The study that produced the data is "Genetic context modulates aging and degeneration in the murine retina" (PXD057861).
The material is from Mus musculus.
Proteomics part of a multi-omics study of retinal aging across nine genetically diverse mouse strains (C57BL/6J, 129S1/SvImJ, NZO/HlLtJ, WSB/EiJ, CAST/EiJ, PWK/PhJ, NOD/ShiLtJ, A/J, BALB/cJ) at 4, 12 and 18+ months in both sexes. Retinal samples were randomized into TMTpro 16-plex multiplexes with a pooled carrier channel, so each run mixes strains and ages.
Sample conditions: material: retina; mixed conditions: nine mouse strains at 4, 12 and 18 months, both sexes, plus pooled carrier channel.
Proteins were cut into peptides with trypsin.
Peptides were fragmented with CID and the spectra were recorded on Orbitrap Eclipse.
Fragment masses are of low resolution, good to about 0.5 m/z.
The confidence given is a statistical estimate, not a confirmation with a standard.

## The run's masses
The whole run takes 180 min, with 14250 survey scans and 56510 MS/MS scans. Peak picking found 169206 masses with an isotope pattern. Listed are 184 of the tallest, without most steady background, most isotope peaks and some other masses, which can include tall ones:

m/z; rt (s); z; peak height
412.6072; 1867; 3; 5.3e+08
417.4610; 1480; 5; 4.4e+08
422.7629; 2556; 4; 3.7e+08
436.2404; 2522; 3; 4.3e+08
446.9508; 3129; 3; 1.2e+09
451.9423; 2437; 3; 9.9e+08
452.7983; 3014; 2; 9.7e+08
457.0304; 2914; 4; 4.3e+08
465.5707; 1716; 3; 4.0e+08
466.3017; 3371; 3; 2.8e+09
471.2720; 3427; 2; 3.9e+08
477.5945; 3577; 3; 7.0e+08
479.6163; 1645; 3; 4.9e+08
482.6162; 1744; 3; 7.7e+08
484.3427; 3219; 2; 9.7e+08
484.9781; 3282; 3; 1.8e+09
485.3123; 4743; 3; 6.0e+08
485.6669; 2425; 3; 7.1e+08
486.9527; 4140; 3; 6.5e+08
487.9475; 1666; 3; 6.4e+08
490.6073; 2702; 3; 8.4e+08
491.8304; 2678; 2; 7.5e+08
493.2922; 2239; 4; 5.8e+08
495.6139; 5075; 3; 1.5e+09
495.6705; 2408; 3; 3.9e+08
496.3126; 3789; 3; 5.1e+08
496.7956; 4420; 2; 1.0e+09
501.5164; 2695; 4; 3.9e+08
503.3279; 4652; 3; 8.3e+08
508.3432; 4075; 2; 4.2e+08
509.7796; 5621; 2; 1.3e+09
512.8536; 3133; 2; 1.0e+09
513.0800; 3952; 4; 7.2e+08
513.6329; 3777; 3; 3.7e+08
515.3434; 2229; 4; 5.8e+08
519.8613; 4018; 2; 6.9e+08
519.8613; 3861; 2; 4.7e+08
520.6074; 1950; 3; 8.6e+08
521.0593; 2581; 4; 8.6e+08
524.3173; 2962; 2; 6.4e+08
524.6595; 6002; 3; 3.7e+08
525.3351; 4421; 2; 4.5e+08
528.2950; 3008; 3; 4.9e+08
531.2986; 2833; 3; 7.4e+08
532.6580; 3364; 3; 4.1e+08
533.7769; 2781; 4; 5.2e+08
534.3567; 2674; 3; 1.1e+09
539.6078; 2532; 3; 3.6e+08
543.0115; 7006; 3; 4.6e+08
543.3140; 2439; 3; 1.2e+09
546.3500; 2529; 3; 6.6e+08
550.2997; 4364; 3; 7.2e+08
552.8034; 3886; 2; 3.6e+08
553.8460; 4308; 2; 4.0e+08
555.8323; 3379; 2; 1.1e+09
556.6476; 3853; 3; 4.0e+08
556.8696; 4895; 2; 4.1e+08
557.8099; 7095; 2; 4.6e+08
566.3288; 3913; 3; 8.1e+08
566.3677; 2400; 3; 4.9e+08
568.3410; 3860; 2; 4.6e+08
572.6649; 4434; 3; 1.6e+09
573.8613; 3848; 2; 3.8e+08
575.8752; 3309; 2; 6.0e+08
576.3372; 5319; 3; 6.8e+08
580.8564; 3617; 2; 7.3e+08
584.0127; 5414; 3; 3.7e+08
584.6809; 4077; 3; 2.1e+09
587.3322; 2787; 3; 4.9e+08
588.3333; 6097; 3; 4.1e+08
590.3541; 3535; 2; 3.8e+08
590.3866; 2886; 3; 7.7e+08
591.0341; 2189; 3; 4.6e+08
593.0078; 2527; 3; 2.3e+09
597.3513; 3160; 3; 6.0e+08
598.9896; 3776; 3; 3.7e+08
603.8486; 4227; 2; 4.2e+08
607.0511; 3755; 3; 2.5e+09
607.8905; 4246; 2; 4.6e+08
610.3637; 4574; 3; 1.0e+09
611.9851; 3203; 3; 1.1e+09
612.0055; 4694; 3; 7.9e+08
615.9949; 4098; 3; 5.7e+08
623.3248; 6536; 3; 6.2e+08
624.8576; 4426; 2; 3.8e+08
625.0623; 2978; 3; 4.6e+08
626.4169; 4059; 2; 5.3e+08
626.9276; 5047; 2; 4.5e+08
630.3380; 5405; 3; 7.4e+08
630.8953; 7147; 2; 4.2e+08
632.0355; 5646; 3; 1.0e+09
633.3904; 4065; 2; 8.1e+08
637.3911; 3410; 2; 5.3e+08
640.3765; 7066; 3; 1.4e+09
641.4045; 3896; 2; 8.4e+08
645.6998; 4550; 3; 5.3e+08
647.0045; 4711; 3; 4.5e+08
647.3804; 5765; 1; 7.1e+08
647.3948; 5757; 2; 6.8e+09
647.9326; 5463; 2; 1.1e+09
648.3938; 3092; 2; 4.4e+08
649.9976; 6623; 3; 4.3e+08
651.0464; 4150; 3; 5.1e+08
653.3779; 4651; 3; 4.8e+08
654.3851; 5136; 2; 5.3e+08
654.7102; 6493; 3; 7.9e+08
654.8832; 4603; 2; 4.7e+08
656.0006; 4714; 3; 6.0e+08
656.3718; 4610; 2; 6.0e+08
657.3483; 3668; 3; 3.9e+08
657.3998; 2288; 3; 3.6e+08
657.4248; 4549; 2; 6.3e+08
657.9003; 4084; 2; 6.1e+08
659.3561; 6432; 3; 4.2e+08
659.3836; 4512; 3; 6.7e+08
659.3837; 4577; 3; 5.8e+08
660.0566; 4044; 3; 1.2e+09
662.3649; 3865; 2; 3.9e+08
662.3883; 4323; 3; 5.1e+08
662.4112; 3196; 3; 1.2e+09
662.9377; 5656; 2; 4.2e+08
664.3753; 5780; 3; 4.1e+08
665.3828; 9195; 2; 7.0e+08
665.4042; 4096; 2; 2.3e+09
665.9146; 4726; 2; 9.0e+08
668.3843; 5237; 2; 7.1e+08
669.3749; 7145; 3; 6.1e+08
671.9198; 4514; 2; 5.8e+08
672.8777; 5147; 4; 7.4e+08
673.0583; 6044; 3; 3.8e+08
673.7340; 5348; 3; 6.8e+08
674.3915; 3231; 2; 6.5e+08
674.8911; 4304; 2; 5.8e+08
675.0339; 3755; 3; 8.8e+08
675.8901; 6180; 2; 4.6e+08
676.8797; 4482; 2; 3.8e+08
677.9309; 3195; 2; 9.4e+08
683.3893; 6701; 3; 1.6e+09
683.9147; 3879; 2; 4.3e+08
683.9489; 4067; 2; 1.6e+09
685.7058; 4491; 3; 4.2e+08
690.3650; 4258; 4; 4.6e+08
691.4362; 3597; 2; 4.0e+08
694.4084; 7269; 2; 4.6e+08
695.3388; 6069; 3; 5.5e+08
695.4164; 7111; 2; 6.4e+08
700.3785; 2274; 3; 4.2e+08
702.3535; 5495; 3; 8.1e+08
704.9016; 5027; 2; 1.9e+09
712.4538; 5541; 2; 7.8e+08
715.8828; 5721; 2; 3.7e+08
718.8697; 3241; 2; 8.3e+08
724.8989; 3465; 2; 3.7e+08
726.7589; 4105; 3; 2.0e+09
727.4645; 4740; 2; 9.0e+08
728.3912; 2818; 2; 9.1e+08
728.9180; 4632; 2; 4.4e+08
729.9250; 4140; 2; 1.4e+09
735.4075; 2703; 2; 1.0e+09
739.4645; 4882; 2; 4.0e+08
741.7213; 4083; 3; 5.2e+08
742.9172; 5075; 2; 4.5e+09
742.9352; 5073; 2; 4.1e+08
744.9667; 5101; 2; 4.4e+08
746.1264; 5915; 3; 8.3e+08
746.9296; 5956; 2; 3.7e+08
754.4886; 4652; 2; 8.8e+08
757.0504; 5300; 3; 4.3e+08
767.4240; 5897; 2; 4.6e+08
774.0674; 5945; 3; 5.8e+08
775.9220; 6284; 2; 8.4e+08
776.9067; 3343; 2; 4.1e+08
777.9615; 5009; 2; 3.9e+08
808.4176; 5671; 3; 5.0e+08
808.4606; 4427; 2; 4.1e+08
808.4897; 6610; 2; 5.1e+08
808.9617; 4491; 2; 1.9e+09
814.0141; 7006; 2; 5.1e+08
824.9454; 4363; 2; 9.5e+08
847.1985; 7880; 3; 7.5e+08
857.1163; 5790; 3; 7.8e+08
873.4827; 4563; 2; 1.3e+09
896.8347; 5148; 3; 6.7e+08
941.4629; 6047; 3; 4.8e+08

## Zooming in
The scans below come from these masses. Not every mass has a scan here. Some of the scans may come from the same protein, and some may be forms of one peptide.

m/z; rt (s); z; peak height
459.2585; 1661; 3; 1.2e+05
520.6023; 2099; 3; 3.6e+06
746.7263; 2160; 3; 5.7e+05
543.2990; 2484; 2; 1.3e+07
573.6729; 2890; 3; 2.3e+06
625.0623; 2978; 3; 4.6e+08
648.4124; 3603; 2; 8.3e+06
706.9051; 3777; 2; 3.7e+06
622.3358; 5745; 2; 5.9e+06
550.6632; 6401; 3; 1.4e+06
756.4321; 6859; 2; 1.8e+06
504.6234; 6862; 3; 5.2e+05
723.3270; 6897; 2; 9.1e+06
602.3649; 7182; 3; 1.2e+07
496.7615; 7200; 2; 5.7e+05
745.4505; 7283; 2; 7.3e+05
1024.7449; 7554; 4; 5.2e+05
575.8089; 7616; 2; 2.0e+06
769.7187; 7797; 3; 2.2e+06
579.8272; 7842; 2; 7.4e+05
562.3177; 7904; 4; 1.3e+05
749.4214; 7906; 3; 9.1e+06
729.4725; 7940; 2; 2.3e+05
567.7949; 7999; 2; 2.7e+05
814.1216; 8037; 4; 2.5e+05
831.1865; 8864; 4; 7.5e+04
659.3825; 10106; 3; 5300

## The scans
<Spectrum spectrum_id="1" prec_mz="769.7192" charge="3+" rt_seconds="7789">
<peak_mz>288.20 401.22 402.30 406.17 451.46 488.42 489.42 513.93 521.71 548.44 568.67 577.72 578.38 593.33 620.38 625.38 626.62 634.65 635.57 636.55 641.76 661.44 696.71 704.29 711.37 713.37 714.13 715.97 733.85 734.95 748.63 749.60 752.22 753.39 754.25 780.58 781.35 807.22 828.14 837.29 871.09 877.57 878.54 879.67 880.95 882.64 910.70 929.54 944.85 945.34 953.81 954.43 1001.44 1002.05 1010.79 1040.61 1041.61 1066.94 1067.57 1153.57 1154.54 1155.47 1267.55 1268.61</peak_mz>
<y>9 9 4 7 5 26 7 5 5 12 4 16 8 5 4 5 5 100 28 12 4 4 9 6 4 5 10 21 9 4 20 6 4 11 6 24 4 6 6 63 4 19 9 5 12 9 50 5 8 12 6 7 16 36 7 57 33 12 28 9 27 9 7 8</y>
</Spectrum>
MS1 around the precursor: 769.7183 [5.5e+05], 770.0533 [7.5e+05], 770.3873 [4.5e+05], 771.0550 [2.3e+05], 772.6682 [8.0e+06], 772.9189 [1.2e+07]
Peak assignments:
634.65	b(8)²⁺
837.29	b(11)²⁺
1040.61	y(8)
910.70	b(12)²⁺
1041.61	y(8) isotope
1154.54	b(7)
488.42	y(4)
780.58	b(10)²⁺
715.97	b(9)²⁺
748.63	y(6)
877.57	y(7)
577.72	y(9)²⁺ or b(7)²⁺
1001.44	b(14)-H2O²⁺
1066.94	b(15)²⁺
753.39	b(3)
401.22	y(3)
288.20	y(2)
1155.47	b(7) isotope
878.54	y(7) isotope
1153.57	y(9)
489.42	y(4) isotope
1267.55	b(8)
749.60	y(6) isotope
754.25	b(3) isotope
625.38	b(8)-H2O²⁺
593.33	b(2)
Proposed peptide: [+304.2071]-C[+57.0215]QC[+57.0215]TDGQIYEIFSLIR 0.99

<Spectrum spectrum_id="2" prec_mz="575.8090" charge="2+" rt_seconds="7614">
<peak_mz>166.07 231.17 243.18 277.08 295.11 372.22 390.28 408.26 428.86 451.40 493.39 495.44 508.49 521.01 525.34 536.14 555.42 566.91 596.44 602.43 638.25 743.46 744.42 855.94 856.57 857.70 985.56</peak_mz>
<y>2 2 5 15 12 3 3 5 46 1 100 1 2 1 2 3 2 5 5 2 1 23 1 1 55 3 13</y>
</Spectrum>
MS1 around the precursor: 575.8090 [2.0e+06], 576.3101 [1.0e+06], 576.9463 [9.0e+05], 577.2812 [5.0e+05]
Peak assignments:
856.57	b(5)
743.46	b(4)
277.08	y(2)-H2O
985.56	b(6)
295.11	y(2)
596.44	b(3)
566.91	parent-H2O²⁺
408.26	y(3)
390.28	y(3)-H2O
857.70	b(5) isotope
166.07	y(1)
525.34	b(2)
744.42	b(4) isotope
Proposed peptide: [+304.2071]-GYAFIEF 0.99

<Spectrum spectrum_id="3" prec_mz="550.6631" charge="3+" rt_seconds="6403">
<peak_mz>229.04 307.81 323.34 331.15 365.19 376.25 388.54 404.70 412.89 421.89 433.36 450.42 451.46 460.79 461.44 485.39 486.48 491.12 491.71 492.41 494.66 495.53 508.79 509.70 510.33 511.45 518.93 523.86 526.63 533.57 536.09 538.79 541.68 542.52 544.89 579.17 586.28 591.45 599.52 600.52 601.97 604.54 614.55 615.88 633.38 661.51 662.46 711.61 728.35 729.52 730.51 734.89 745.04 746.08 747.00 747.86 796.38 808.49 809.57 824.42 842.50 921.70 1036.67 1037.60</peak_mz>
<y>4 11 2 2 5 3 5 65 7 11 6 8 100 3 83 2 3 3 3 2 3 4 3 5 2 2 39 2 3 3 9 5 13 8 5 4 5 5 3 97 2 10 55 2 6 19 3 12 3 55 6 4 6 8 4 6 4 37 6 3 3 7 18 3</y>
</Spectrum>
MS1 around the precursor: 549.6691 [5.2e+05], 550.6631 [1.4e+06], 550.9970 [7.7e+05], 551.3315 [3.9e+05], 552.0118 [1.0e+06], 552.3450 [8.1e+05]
Peak assignments:
451.46	y(1)
600.52	b(8)²⁺
461.44	b(6)²⁺
404.70	b(5)²⁺
729.52	y(3)
614.55	y(2)
518.93	b(7)²⁺
808.49	b(5)
661.51	b(4)
1036.67	b(7)
711.61	y(3)-H2O
421.89	y(4)²⁺
307.81	y(2)²⁺
604.54	b(3)
921.70	b(6)
809.57	b(5) isotope
730.51	y(3) isotope
495.53	y(5)²⁺
1037.60	b(7) isotope
662.46	b(4) isotope
523.86	y(6)²⁺
Proposed peptide: [+304.2071]-VSIGFLDYK[+304.2071] 0.99

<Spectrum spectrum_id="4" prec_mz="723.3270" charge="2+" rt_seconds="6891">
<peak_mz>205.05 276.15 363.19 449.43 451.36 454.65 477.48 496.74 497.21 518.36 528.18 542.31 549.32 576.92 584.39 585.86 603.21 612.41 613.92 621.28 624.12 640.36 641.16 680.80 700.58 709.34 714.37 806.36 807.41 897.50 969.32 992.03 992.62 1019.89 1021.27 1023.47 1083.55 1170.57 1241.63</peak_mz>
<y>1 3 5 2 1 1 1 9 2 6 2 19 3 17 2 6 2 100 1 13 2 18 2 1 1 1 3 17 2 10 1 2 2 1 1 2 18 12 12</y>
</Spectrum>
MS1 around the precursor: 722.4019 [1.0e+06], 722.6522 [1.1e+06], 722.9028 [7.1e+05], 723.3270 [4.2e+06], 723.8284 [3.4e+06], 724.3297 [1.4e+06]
Peak assignments:
612.41	a(3)
640.36	b(3)
1083.55	b(6)
806.36	y(6)
1170.57	b(7)
1241.63	b(8)
897.50	b(5)
363.19	y(3)
276.15	y(2)
714.37	parent-H2O²⁺
549.32	y(4)
807.41	y(6) isotope
641.16	b(3) isotope
Proposed peptide: [+304.2071]-GDYPC[+57.0215]WSAW 0.99

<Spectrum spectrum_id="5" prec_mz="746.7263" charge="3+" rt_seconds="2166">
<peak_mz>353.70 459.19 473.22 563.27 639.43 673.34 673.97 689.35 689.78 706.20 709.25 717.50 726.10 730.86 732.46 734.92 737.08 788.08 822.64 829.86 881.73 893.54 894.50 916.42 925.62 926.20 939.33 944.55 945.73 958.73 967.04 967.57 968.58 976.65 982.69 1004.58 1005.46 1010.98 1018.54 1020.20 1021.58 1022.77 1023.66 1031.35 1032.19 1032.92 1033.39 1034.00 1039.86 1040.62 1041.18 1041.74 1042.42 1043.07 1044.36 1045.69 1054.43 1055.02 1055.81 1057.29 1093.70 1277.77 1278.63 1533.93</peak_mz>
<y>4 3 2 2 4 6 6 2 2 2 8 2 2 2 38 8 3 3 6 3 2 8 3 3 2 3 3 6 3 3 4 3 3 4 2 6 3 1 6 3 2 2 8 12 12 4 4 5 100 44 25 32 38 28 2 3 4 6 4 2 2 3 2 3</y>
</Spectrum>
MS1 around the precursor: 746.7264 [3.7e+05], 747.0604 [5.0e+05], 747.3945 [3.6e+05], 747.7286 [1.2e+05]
Peak assignments:
1032.19	b(19)²⁺
893.54	y(9)
673.34	b(11)²⁺
944.55	b(7)-NH3
639.43	y(13)²⁺
894.50	y(9) isotope
1277.77	y(13)
788.08	b(14)²⁺
945.73	b(7)-NH3 isotope
689.78	y(14)²⁺
925.62	b(17)²⁺
1278.63	y(13) isotope
1093.70	y(11)
689.35	b(4)-NH3
563.27	y(5)
Proposed peptide: [+304.2071]-GTSRPGTPSAEAASTSSTLR 0.99

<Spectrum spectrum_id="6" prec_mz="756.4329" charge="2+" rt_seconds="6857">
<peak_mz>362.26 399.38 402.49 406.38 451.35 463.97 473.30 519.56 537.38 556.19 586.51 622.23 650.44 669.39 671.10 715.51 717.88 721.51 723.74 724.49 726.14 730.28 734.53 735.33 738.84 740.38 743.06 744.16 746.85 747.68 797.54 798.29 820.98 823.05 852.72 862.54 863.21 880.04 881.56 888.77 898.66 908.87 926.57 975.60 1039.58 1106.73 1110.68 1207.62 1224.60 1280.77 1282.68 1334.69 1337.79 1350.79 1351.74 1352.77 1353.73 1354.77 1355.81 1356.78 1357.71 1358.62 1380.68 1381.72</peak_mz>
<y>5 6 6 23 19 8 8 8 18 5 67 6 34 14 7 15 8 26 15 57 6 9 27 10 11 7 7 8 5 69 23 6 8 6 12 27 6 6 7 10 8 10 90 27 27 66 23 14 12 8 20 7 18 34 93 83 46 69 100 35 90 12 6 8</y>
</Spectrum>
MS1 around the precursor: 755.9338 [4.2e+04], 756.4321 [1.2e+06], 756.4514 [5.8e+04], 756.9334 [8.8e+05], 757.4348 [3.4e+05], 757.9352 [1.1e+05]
Peak assignments:
926.57	b(5)
747.68	parent-H2O²⁺
586.51	y(5)
1106.73	y(9)
650.44	b(3)
862.54	y(7)
1039.58	b(6)
975.60	y(8)
797.54	b(4)
1110.68	b(7)
406.38	b(1)
1337.79	b(9)
537.38	b(2)
715.51	y(6)
1207.62	b(8)-NH3
1224.60	b(8)
473.30	y(4)
898.66	a(5)
402.49	y(3)
Proposed peptide: [+304.2071]-TMLFEIANLR 0.99

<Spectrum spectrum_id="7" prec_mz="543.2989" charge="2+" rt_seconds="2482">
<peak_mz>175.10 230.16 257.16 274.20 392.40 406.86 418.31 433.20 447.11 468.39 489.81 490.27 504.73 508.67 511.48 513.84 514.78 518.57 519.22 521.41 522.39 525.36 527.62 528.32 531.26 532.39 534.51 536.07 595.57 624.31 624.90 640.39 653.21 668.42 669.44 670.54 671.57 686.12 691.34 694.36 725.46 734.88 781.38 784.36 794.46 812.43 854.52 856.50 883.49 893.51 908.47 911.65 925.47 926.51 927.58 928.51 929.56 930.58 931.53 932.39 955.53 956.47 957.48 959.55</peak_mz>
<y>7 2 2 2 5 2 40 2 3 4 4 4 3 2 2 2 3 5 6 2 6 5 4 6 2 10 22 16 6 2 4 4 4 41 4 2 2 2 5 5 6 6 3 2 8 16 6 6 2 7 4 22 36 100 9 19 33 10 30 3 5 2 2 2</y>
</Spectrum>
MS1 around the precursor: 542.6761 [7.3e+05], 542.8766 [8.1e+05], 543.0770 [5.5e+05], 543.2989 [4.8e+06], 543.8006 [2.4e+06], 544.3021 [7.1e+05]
Peak assignments:
668.42	b(3)
418.31	y(4)
534.51	parent-H2O²⁺
911.65	b(6)
812.43	b(5)
794.46	b(5)-H2O
175.10	y(1)
893.51	b(6)-H2O
725.46	b(4)
694.36	y(6)
392.40	b(1)
669.44	b(3) isotope
640.39	a(3)
521.41	b(2)-H2O
274.20	y(2)
Proposed peptide: [+304.2071]-SFEGSVR 0.95

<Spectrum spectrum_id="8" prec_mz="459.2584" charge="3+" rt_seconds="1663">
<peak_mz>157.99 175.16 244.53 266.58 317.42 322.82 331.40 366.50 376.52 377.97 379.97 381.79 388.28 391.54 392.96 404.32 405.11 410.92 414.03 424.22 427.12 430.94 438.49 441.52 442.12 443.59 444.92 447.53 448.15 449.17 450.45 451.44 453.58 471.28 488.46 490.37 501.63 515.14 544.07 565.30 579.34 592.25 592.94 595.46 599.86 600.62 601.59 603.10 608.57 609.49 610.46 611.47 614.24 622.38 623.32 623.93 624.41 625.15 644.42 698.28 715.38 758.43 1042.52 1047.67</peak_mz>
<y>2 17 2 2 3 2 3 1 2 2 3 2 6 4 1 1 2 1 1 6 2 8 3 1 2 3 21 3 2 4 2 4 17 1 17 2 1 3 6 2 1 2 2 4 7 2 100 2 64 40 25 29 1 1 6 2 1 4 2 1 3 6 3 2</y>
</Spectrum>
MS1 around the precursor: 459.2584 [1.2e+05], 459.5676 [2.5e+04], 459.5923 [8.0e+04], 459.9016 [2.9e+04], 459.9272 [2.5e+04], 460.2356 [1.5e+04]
Peak assignments:
601.59	y(5) or b(8)²⁺
444.92	b(5)²⁺
488.46	y(4)
453.58	parent-H2O³⁺
175.16	y(1)
544.07	b(7)²⁺
391.54	y(3)
331.40	b(3)²⁺
715.38	y(6)
376.52	b(1)
Proposed peptide: [+304.2071]-ARENIPTDR 0.99

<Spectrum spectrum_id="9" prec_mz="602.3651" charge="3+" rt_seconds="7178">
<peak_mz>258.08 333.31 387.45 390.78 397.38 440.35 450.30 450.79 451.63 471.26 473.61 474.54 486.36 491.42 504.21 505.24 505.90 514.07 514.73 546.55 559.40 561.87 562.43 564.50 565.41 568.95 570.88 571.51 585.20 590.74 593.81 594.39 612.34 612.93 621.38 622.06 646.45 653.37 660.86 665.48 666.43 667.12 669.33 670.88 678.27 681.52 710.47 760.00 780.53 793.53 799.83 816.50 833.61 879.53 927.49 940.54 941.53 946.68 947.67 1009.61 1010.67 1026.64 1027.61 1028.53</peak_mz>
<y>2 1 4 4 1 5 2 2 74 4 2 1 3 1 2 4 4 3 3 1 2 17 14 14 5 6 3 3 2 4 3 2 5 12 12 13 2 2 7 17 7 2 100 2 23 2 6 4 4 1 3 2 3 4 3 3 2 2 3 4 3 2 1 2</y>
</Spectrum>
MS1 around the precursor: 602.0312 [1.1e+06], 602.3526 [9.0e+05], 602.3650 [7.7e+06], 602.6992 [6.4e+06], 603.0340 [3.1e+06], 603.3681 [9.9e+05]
Peak assignments:
669.33	b(10)-H2O²⁺
451.63	y(1)
678.27	b(10)²⁺
665.48	y(3)
561.87	b(8)-H2O²⁺
564.50	y(2)
621.38	b(9)²⁺
666.43	y(3) isotope
565.41	y(2) isotope
1009.61	b(7)-H2O
940.54	b(6)
570.88	b(8)²⁺
941.53	b(6) isotope
Proposed peptide: [+304.2071]-GIFNGFSITLK[+304.2071] 0.99

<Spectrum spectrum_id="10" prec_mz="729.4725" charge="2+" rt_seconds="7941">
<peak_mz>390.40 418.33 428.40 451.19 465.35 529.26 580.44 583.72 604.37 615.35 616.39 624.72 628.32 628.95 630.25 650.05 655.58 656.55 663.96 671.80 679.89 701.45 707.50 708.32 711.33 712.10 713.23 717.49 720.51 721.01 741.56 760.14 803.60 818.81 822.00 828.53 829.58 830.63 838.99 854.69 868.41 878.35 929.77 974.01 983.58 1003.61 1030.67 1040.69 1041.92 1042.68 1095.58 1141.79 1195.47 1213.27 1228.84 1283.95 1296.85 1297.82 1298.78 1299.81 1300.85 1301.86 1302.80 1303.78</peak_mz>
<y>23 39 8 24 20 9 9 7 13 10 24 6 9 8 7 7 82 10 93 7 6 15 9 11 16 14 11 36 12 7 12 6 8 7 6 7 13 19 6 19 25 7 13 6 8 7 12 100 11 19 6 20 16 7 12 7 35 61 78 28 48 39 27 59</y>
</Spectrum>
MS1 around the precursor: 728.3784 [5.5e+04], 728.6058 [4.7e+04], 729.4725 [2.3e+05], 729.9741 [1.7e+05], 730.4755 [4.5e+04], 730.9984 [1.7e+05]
Peak assignments:
1040.69	y(10)
418.33	b(1)
717.49	b(4)
390.40	a(1)
1141.79	b(8)
830.63	b(5)
1042.68	b(7)
854.69	y(8)
929.77	b(6)
604.37	b(3)
720.51	parent-H2O²⁺
741.56	y(7)
529.26	y(5)
628.32	y(6)
983.58	y(9)
1283.95	b(10)
Proposed peptide: [+304.2071]-IGEILVLVAAR 0.99

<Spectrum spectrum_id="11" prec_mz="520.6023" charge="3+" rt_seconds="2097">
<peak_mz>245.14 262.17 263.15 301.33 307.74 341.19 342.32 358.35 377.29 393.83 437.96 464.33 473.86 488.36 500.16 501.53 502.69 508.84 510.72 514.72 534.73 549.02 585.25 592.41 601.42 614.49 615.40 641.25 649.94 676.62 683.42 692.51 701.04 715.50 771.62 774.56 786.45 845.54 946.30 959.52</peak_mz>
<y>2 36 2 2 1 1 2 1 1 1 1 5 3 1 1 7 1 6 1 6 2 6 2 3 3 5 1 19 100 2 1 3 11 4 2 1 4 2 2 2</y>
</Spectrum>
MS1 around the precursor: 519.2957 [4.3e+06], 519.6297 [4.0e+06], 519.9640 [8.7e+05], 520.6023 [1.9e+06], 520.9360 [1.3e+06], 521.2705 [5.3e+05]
Peak assignments:
649.94	b(9)²⁺
262.17	y(2)
641.25	b(9)-H2O²⁺ or b(9)-NH3²⁺
501.53	b(2)
514.72	parent-H2O³⁺
549.02	b(7)²⁺
464.33	y(4)
614.49	b(3)
715.50	y(6)
786.45	y(7)
601.42	y(5)
592.41	b(8)²⁺
473.86	y(8)²⁺
959.52	b(6)
946.30	y(8)
502.69	b(2) isotope
615.40	b(3) isotope
Proposed peptide: [+304.2071]-PVLC[+57.0215]ANHSDSR 0.99

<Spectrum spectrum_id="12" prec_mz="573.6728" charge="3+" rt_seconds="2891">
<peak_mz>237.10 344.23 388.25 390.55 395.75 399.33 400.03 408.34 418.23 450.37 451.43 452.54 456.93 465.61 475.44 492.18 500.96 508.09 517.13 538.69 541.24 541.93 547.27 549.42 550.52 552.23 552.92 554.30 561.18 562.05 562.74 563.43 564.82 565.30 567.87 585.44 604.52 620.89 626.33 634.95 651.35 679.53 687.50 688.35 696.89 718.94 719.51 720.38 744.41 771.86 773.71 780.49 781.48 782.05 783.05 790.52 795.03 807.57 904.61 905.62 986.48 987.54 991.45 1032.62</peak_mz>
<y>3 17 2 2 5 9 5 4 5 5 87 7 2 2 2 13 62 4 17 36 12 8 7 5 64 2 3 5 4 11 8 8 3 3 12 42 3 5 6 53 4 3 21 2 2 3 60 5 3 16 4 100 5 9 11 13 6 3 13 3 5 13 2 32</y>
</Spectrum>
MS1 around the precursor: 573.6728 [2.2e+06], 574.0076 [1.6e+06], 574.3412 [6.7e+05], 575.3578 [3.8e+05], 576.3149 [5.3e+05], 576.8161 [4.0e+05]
Peak assignments:
451.43	y(1)
550.52	y(2)
500.96	y(6)²⁺
719.51	b(4)
634.95	b(9)²⁺
585.44	b(8)²⁺
1032.62	b(7)
687.50	y(3)
517.13	b(7)²⁺
344.23	y(3)²⁺
790.52	b(5)
904.61	b(6)
567.87	parent-H2O³⁺
452.54	y(1) isotope
720.38	b(4) isotope
651.35	y(9)²⁺
408.34	y(4)²⁺
905.62	b(6) isotope
604.52	b(3)
688.35	y(3) isotope
Proposed peptide: [+304.2071]-LVSDANQHVK[+304.2071] 0.99

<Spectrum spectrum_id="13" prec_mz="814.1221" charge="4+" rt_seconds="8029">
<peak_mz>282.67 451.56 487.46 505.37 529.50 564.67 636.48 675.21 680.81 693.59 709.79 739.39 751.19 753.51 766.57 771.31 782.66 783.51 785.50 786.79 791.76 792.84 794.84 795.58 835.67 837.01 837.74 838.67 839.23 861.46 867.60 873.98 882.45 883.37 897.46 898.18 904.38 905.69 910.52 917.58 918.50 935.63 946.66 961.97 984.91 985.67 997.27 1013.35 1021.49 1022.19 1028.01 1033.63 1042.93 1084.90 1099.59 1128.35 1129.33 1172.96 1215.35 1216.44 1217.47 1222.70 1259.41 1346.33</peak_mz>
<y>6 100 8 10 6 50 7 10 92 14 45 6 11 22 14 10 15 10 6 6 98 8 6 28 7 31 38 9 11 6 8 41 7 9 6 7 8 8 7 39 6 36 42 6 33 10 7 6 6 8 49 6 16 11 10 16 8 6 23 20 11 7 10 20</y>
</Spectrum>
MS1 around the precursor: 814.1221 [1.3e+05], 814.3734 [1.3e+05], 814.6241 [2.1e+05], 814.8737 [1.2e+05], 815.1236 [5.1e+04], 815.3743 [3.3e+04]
Peak assignments:
451.56	y(1)
791.76	b(13)²⁺ or y(17)³⁺
680.81	y(14)³⁺
564.67	y(2)
709.79	y(15)³⁺
917.58	y(20)³⁺
984.91	y(22)³⁺
837.01	y(11)²⁺
1215.35	b(10)
753.51	y(16)³⁺
1216.44	b(10) isotope
1128.35	b(9)
782.66	b(13)-H2O²⁺
693.59	y(3)
751.19	b(6)
505.37	b(4)
882.45	b(7)
636.48	b(5)
835.67	y(4)-H2O
910.52	y(5)
997.27	b(8)
1172.96	b(19)²⁺
529.50	y(6)²⁺
1033.63	b(17)-H2O²⁺
Proposed peptide: [+42.0106]-MEDSMDMDMSPLRPQNYLFGC[+57.0215]ELK[+304.2071] 0.99

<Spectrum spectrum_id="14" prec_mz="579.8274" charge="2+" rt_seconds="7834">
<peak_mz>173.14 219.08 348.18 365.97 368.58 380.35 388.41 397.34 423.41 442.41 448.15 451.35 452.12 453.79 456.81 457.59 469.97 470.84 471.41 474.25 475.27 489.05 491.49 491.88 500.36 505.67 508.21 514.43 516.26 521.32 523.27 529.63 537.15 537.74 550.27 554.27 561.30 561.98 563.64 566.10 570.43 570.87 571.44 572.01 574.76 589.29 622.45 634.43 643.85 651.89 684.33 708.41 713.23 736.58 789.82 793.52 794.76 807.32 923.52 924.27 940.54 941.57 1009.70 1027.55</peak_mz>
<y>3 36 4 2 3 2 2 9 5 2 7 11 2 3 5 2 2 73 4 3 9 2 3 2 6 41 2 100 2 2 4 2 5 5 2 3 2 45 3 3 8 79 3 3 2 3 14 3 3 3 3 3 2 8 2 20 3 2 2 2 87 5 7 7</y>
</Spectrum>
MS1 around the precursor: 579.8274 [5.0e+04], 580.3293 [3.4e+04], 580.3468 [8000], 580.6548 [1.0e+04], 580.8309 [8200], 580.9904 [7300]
Peak assignments:
940.54	b(6)
570.87	parent-H2O²⁺
219.08	y(2)
793.52	b(5)
622.45	b(3)
475.27	b(2)
736.58	b(4)
1009.70	b(7)-H2O
1027.55	b(7)
941.57	b(6) isotope
423.41	y(4)
348.18	y(3)-H2O
684.33	y(6)
923.52	b(6)-NH3
Proposed peptide: [+304.2071]-GIFNGFSI 0.99

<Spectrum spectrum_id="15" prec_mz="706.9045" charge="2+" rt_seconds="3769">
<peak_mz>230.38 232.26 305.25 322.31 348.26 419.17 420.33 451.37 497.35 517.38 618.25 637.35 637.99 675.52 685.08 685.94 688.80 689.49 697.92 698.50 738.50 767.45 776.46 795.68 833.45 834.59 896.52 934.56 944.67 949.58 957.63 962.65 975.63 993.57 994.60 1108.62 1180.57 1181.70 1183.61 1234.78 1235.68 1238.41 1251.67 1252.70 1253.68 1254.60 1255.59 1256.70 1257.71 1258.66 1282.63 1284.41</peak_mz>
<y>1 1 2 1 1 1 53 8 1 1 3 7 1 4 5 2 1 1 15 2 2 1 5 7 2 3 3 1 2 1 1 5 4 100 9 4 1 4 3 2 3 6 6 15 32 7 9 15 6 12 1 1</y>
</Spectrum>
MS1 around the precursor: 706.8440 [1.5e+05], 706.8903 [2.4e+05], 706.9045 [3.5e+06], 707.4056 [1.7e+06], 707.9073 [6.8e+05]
Peak assignments:
993.57	y(6)
420.33	b(1)
697.92	parent-H2O²⁺
994.60	y(6) isotope
451.37	y(1)
637.35	y(2)
795.68	y(4)
962.65	b(6)
776.46	b(5)
675.52	b(4)
975.63	y(6)-H2O
896.52	y(5)
618.25	b(3)
Proposed peptide: [+304.2071]-DPTGTWK[+304.2071] 0.99

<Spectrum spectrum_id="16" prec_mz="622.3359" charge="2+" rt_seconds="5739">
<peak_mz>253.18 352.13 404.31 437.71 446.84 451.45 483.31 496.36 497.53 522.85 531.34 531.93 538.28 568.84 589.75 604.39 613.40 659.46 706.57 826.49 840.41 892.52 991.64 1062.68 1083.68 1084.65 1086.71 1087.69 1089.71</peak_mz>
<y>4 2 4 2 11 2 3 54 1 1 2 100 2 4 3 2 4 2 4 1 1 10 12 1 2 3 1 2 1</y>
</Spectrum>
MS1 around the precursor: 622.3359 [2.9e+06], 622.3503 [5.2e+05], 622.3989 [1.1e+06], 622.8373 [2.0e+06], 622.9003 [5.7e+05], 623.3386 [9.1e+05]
Peak assignments:
991.64	b(7)
892.52	b(6)
404.31	b(1)
253.18	y(2)
613.40	parent-H2O²⁺
706.57	b(5)
352.13	y(3)
Proposed peptide: [+304.2071]-VSSGAWVAY 0.90

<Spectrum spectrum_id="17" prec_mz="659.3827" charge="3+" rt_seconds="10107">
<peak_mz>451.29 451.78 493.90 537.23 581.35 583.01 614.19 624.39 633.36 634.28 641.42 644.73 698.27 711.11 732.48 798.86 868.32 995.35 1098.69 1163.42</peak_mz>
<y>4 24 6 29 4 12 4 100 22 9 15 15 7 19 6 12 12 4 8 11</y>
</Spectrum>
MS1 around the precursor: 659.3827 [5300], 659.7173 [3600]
Peak assignments: no assignments
Proposed peptide: none found

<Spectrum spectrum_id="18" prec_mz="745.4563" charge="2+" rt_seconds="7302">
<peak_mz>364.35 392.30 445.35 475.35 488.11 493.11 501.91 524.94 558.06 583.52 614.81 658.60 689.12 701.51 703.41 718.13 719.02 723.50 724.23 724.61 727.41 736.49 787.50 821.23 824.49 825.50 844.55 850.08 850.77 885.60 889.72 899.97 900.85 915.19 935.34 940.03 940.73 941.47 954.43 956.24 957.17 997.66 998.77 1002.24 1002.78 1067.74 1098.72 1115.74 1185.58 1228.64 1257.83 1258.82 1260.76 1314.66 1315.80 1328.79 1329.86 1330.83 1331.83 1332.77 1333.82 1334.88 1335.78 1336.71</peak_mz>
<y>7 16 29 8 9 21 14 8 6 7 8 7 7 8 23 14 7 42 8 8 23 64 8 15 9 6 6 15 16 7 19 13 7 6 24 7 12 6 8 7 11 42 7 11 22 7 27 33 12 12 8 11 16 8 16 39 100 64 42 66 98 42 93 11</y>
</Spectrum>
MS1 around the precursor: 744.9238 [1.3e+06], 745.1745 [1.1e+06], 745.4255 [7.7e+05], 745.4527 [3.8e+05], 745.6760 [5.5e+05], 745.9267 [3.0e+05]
Peak assignments:
736.49	parent-H2O²⁺
997.66	y(8)
1115.74	b(7)
1098.72	y(9)
703.41	b(4)
1002.78	b(6)
1315.80	b(9)
392.30	b(1)
787.50	y(6)
475.35	b(2)-H2O
364.35	a(1)
998.77	y(8) isotope
583.52	y(5)-H2O
Proposed peptide: [+304.2071]-STPLWLLLSR 0.99

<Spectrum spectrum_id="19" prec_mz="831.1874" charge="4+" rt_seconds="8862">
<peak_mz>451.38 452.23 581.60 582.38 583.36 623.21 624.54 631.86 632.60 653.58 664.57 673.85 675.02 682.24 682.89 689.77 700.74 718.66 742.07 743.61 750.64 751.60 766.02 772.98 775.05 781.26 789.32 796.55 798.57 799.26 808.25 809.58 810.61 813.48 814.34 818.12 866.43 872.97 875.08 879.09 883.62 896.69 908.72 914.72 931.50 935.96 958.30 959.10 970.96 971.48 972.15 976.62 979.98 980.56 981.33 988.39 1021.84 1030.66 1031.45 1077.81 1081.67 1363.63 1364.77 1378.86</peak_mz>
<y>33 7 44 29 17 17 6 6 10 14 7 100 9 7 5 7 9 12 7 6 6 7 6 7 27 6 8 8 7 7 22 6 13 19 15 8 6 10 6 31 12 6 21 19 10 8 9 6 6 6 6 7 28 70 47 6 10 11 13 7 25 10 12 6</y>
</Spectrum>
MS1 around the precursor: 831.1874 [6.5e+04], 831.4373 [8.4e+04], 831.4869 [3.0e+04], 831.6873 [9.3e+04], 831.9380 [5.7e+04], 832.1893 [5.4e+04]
Peak assignments:
581.60	b(7)²⁺
451.38	y(1)
979.98	y(15)²⁺
813.48	b(4)
653.58	y(3)
810.61	y(12)²⁺
883.62	y(5)
1030.66	y(16)²⁺
1363.63	b(9)
1021.84	y(16)-H2O²⁺
931.50	y(14)²⁺
452.23	y(1) isotope
976.62	b(5)
875.08	y(13)²⁺
Proposed peptide: [+304.2071]-VYMDYNATTPLEPEVIQAVTEAMK[+304.2071] 0.90

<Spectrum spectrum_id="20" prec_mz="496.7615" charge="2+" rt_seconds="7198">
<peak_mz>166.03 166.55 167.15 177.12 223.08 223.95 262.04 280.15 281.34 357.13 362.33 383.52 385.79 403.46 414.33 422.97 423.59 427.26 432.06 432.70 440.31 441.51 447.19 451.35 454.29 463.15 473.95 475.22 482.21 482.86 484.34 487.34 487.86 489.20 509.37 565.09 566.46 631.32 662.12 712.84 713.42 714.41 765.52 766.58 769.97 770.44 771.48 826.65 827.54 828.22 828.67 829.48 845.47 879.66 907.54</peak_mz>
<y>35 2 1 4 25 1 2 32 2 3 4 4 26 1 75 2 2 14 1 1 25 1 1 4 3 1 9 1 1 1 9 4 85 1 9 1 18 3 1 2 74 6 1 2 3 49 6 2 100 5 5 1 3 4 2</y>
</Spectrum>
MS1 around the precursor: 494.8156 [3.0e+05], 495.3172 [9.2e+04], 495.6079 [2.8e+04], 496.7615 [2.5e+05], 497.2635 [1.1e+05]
Peak assignments:
827.54	b(6)
487.86	parent-H2O²⁺
713.42	b(4)
770.44	b(5)
166.03	y(1)
280.15	y(3)
223.08	y(2)
566.46	b(3)
427.26	y(4)
509.37	b(2)
484.34	y(5)
714.41	b(4) isotope
771.48	b(5) isotope
362.33	b(1)
631.32	y(6)
Proposed peptide: [+304.2071]-GFGFGGF 0.99

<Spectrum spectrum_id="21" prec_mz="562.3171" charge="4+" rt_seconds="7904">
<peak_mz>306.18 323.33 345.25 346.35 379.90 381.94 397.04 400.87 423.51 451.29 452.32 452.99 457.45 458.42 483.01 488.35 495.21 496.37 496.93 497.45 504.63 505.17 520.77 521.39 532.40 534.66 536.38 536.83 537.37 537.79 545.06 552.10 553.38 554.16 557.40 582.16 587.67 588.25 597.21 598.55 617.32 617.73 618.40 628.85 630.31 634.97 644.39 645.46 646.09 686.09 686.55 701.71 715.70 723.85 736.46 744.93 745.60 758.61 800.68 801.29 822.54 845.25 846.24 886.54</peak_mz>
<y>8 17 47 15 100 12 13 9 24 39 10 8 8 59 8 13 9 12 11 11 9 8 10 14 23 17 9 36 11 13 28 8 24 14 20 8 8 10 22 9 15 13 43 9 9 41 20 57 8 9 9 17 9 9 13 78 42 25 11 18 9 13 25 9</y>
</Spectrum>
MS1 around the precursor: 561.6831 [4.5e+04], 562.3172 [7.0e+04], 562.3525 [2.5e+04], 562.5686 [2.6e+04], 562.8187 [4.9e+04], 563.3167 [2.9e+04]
Peak assignments:
744.93	y(13)²⁺
458.42	y(4)
645.46	b(3)
345.25	y(3)
758.61	b(4)
532.40	b(2)
557.40	y(5)
644.39	y(11)²⁺
686.55	y(6)
587.67	y(10)²⁺
Proposed peptide: [+304.2071]-LNIISNLDC[+57.0215]VNEVIGIR 0.99

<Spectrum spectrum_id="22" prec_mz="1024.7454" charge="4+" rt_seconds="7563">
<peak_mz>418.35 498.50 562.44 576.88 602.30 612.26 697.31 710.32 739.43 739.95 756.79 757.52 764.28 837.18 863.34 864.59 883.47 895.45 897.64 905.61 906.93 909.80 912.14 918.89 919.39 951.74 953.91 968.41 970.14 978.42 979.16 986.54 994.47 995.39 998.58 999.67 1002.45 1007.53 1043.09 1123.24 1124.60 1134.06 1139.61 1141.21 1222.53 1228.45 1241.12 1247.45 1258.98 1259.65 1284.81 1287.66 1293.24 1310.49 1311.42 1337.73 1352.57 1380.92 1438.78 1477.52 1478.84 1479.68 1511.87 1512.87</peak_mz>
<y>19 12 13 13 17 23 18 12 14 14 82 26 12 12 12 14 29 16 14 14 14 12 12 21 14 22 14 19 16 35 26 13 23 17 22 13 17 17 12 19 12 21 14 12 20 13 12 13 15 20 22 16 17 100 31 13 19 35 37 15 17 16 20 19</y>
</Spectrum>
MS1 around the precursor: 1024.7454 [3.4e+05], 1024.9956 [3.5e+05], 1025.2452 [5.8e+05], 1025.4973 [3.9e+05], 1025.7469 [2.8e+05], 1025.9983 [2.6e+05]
Peak assignments:
756.79	y(14)²⁺
978.42	b(15)²⁺
1380.92	y(26)²⁺
994.47	b(6)
1134.06	b(18)-H2O²⁺
1222.53	b(8)
1352.57	y(25)²⁺
418.35	b(1)
697.31	y(7)-H2O or b(10)²⁺
995.39	b(6) isotope
1293.24	b(21)²⁺
602.30	y(6)
895.45	b(5)
1258.98	y(23)²⁺
1139.61	y(10)
710.32	b(3)
Proposed peptide: [+304.2071]-IYEGQVEVNGGEYNVESIDGQPGAFTC[+57.0215]YLDAGLAR 0.90

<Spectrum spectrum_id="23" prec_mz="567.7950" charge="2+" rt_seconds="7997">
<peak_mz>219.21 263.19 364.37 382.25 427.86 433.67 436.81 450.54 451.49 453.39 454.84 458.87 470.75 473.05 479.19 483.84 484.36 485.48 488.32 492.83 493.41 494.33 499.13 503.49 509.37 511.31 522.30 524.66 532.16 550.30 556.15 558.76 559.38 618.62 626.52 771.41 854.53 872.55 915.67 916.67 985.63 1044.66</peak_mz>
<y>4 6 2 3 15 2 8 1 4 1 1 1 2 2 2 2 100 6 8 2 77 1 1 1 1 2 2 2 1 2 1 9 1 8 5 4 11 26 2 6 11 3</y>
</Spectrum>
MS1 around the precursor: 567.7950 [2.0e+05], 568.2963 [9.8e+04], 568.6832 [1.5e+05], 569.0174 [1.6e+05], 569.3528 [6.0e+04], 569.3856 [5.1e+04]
Peak assignments:
872.55	b(5)
985.63	b(6)
854.53	b(5)-H2O
558.76	parent-H2O²⁺
263.19	y(2)
626.52	y(5)
771.41	b(4)
511.31	y(4)
Proposed peptide: [+304.2071]-GFDFTLM 0.99

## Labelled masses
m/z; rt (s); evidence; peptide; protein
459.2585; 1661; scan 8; [+304.2071]-ARENIPTDR; Prpf6
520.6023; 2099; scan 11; [+304.2071]-PVLC[+57.0215]ANHSDSR; Cryba2
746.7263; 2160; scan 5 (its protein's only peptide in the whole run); [+304.2071]-GTSRPGTPSAEAASTSSTLR; Gtf2f1 (rests on one peptide)
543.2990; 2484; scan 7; [+304.2071]-SFEGSVR; Ncl (or a close relative)
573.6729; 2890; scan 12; [+304.2071]-LVSDANQHVK[+304.2071]; Ppp2r1a
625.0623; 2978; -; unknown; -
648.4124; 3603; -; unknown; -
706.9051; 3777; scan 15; [+304.2071]-DPTGTWK[+304.2071]; Crx
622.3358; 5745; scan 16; [+304.2071]-VSSGAWVAY; Cryba2
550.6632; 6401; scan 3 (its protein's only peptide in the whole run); [+304.2071]-VSIGFLDYK[+304.2071]; Glb1l2 (rests on one peptide)
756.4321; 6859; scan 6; [+304.2071]-TMLFEIANLR; Vat1l
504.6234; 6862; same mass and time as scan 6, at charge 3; [+304.2071]-TMLFEIANLR; Vat1l
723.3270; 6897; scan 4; [+304.2071]-GDYPC[+57.0215]WSAW; Cryba2
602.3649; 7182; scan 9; [+304.2071]-GIFNGFSITLK[+304.2071]; Slc25a3
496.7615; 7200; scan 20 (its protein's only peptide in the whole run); [+304.2071]-GFGFGGF; Krt77 (or a close relative), a contaminant (rests on one peptide)
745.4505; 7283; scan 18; [+304.2071]-STPLWLLLSR; Prpf6
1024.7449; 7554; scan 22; [+304.2071]-IYEGQVEVNGGEYNVESIDGQPGAFTC[+57.0215]YLDAGLAR; Rpl5
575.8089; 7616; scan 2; [+304.2071]-GYAFIEF; Ncl
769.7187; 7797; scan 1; [+304.2071]-C[+57.0215]QC[+57.0215]TDGQIYEIFSLIR; Dpysl4
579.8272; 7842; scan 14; [+304.2071]-GIFNGFSI; Slc25a3
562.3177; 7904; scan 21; [+304.2071]-LNIISNLDC[+57.0215]VNEVIGIR; Ppp2r1a (or a close relative)
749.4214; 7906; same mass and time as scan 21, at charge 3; [+304.2071]-LNIISNLDC[+57.0215]VNEVIGIR; Ppp2r1a (or a close relative)
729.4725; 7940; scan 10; [+304.2071]-IGEILVLVAAR; Prpf6
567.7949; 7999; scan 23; [+304.2071]-GFDFTLM; Septin5 (or a close relative)
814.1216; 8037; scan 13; [+42.0106]-MEDSMDMDMSPLRPQNYLFGC[+57.0215]ELK[+304.2071]; Npm1
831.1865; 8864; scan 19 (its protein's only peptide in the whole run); [+304.2071]-VYMDYNATTPLEPEVIQAVTEAMK[+304.2071]; Scly (rests on one peptide)
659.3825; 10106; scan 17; unknown; -

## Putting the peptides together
- Scans 2 and 7: 2 peptides of Nucleolin (Ncl, P09405). These scans cover residues 525-531 and 588-594 of its 707 residues. 1 of the peptides could also come from a close relative.
- Scans 4, 11 and 16: 3 peptides of Beta-crystallin A2 (Cryba2, Q9JJV1). These scans cover residues 73-81, 97-107 and 145-153 of its 197 residues.
- Scans 8, 10 and 18: 3 peptides of Pre-mRNA-processing factor 6 (Prpf6, Q91YR7). These scans cover residues 456-464, 742-751 and 926-936 of its 941 residues.
- Scans 9 and 14: 2 peptides of Solute carrier family 25 member 3 (Slc25a3, Q8VEM8). These scans cover residues 97-107 of its 357 residues.
- Scans 12 and 21: 2 peptides of Serine/threonine-protein phosphatase 2A 65 kDa regulatory subunit A alpha isoform (Ppp2r1a, Q76MZ3). These scans cover residues 333-342 and 382-398 of its 589 residues. 1 of the peptides could also come from a close relative.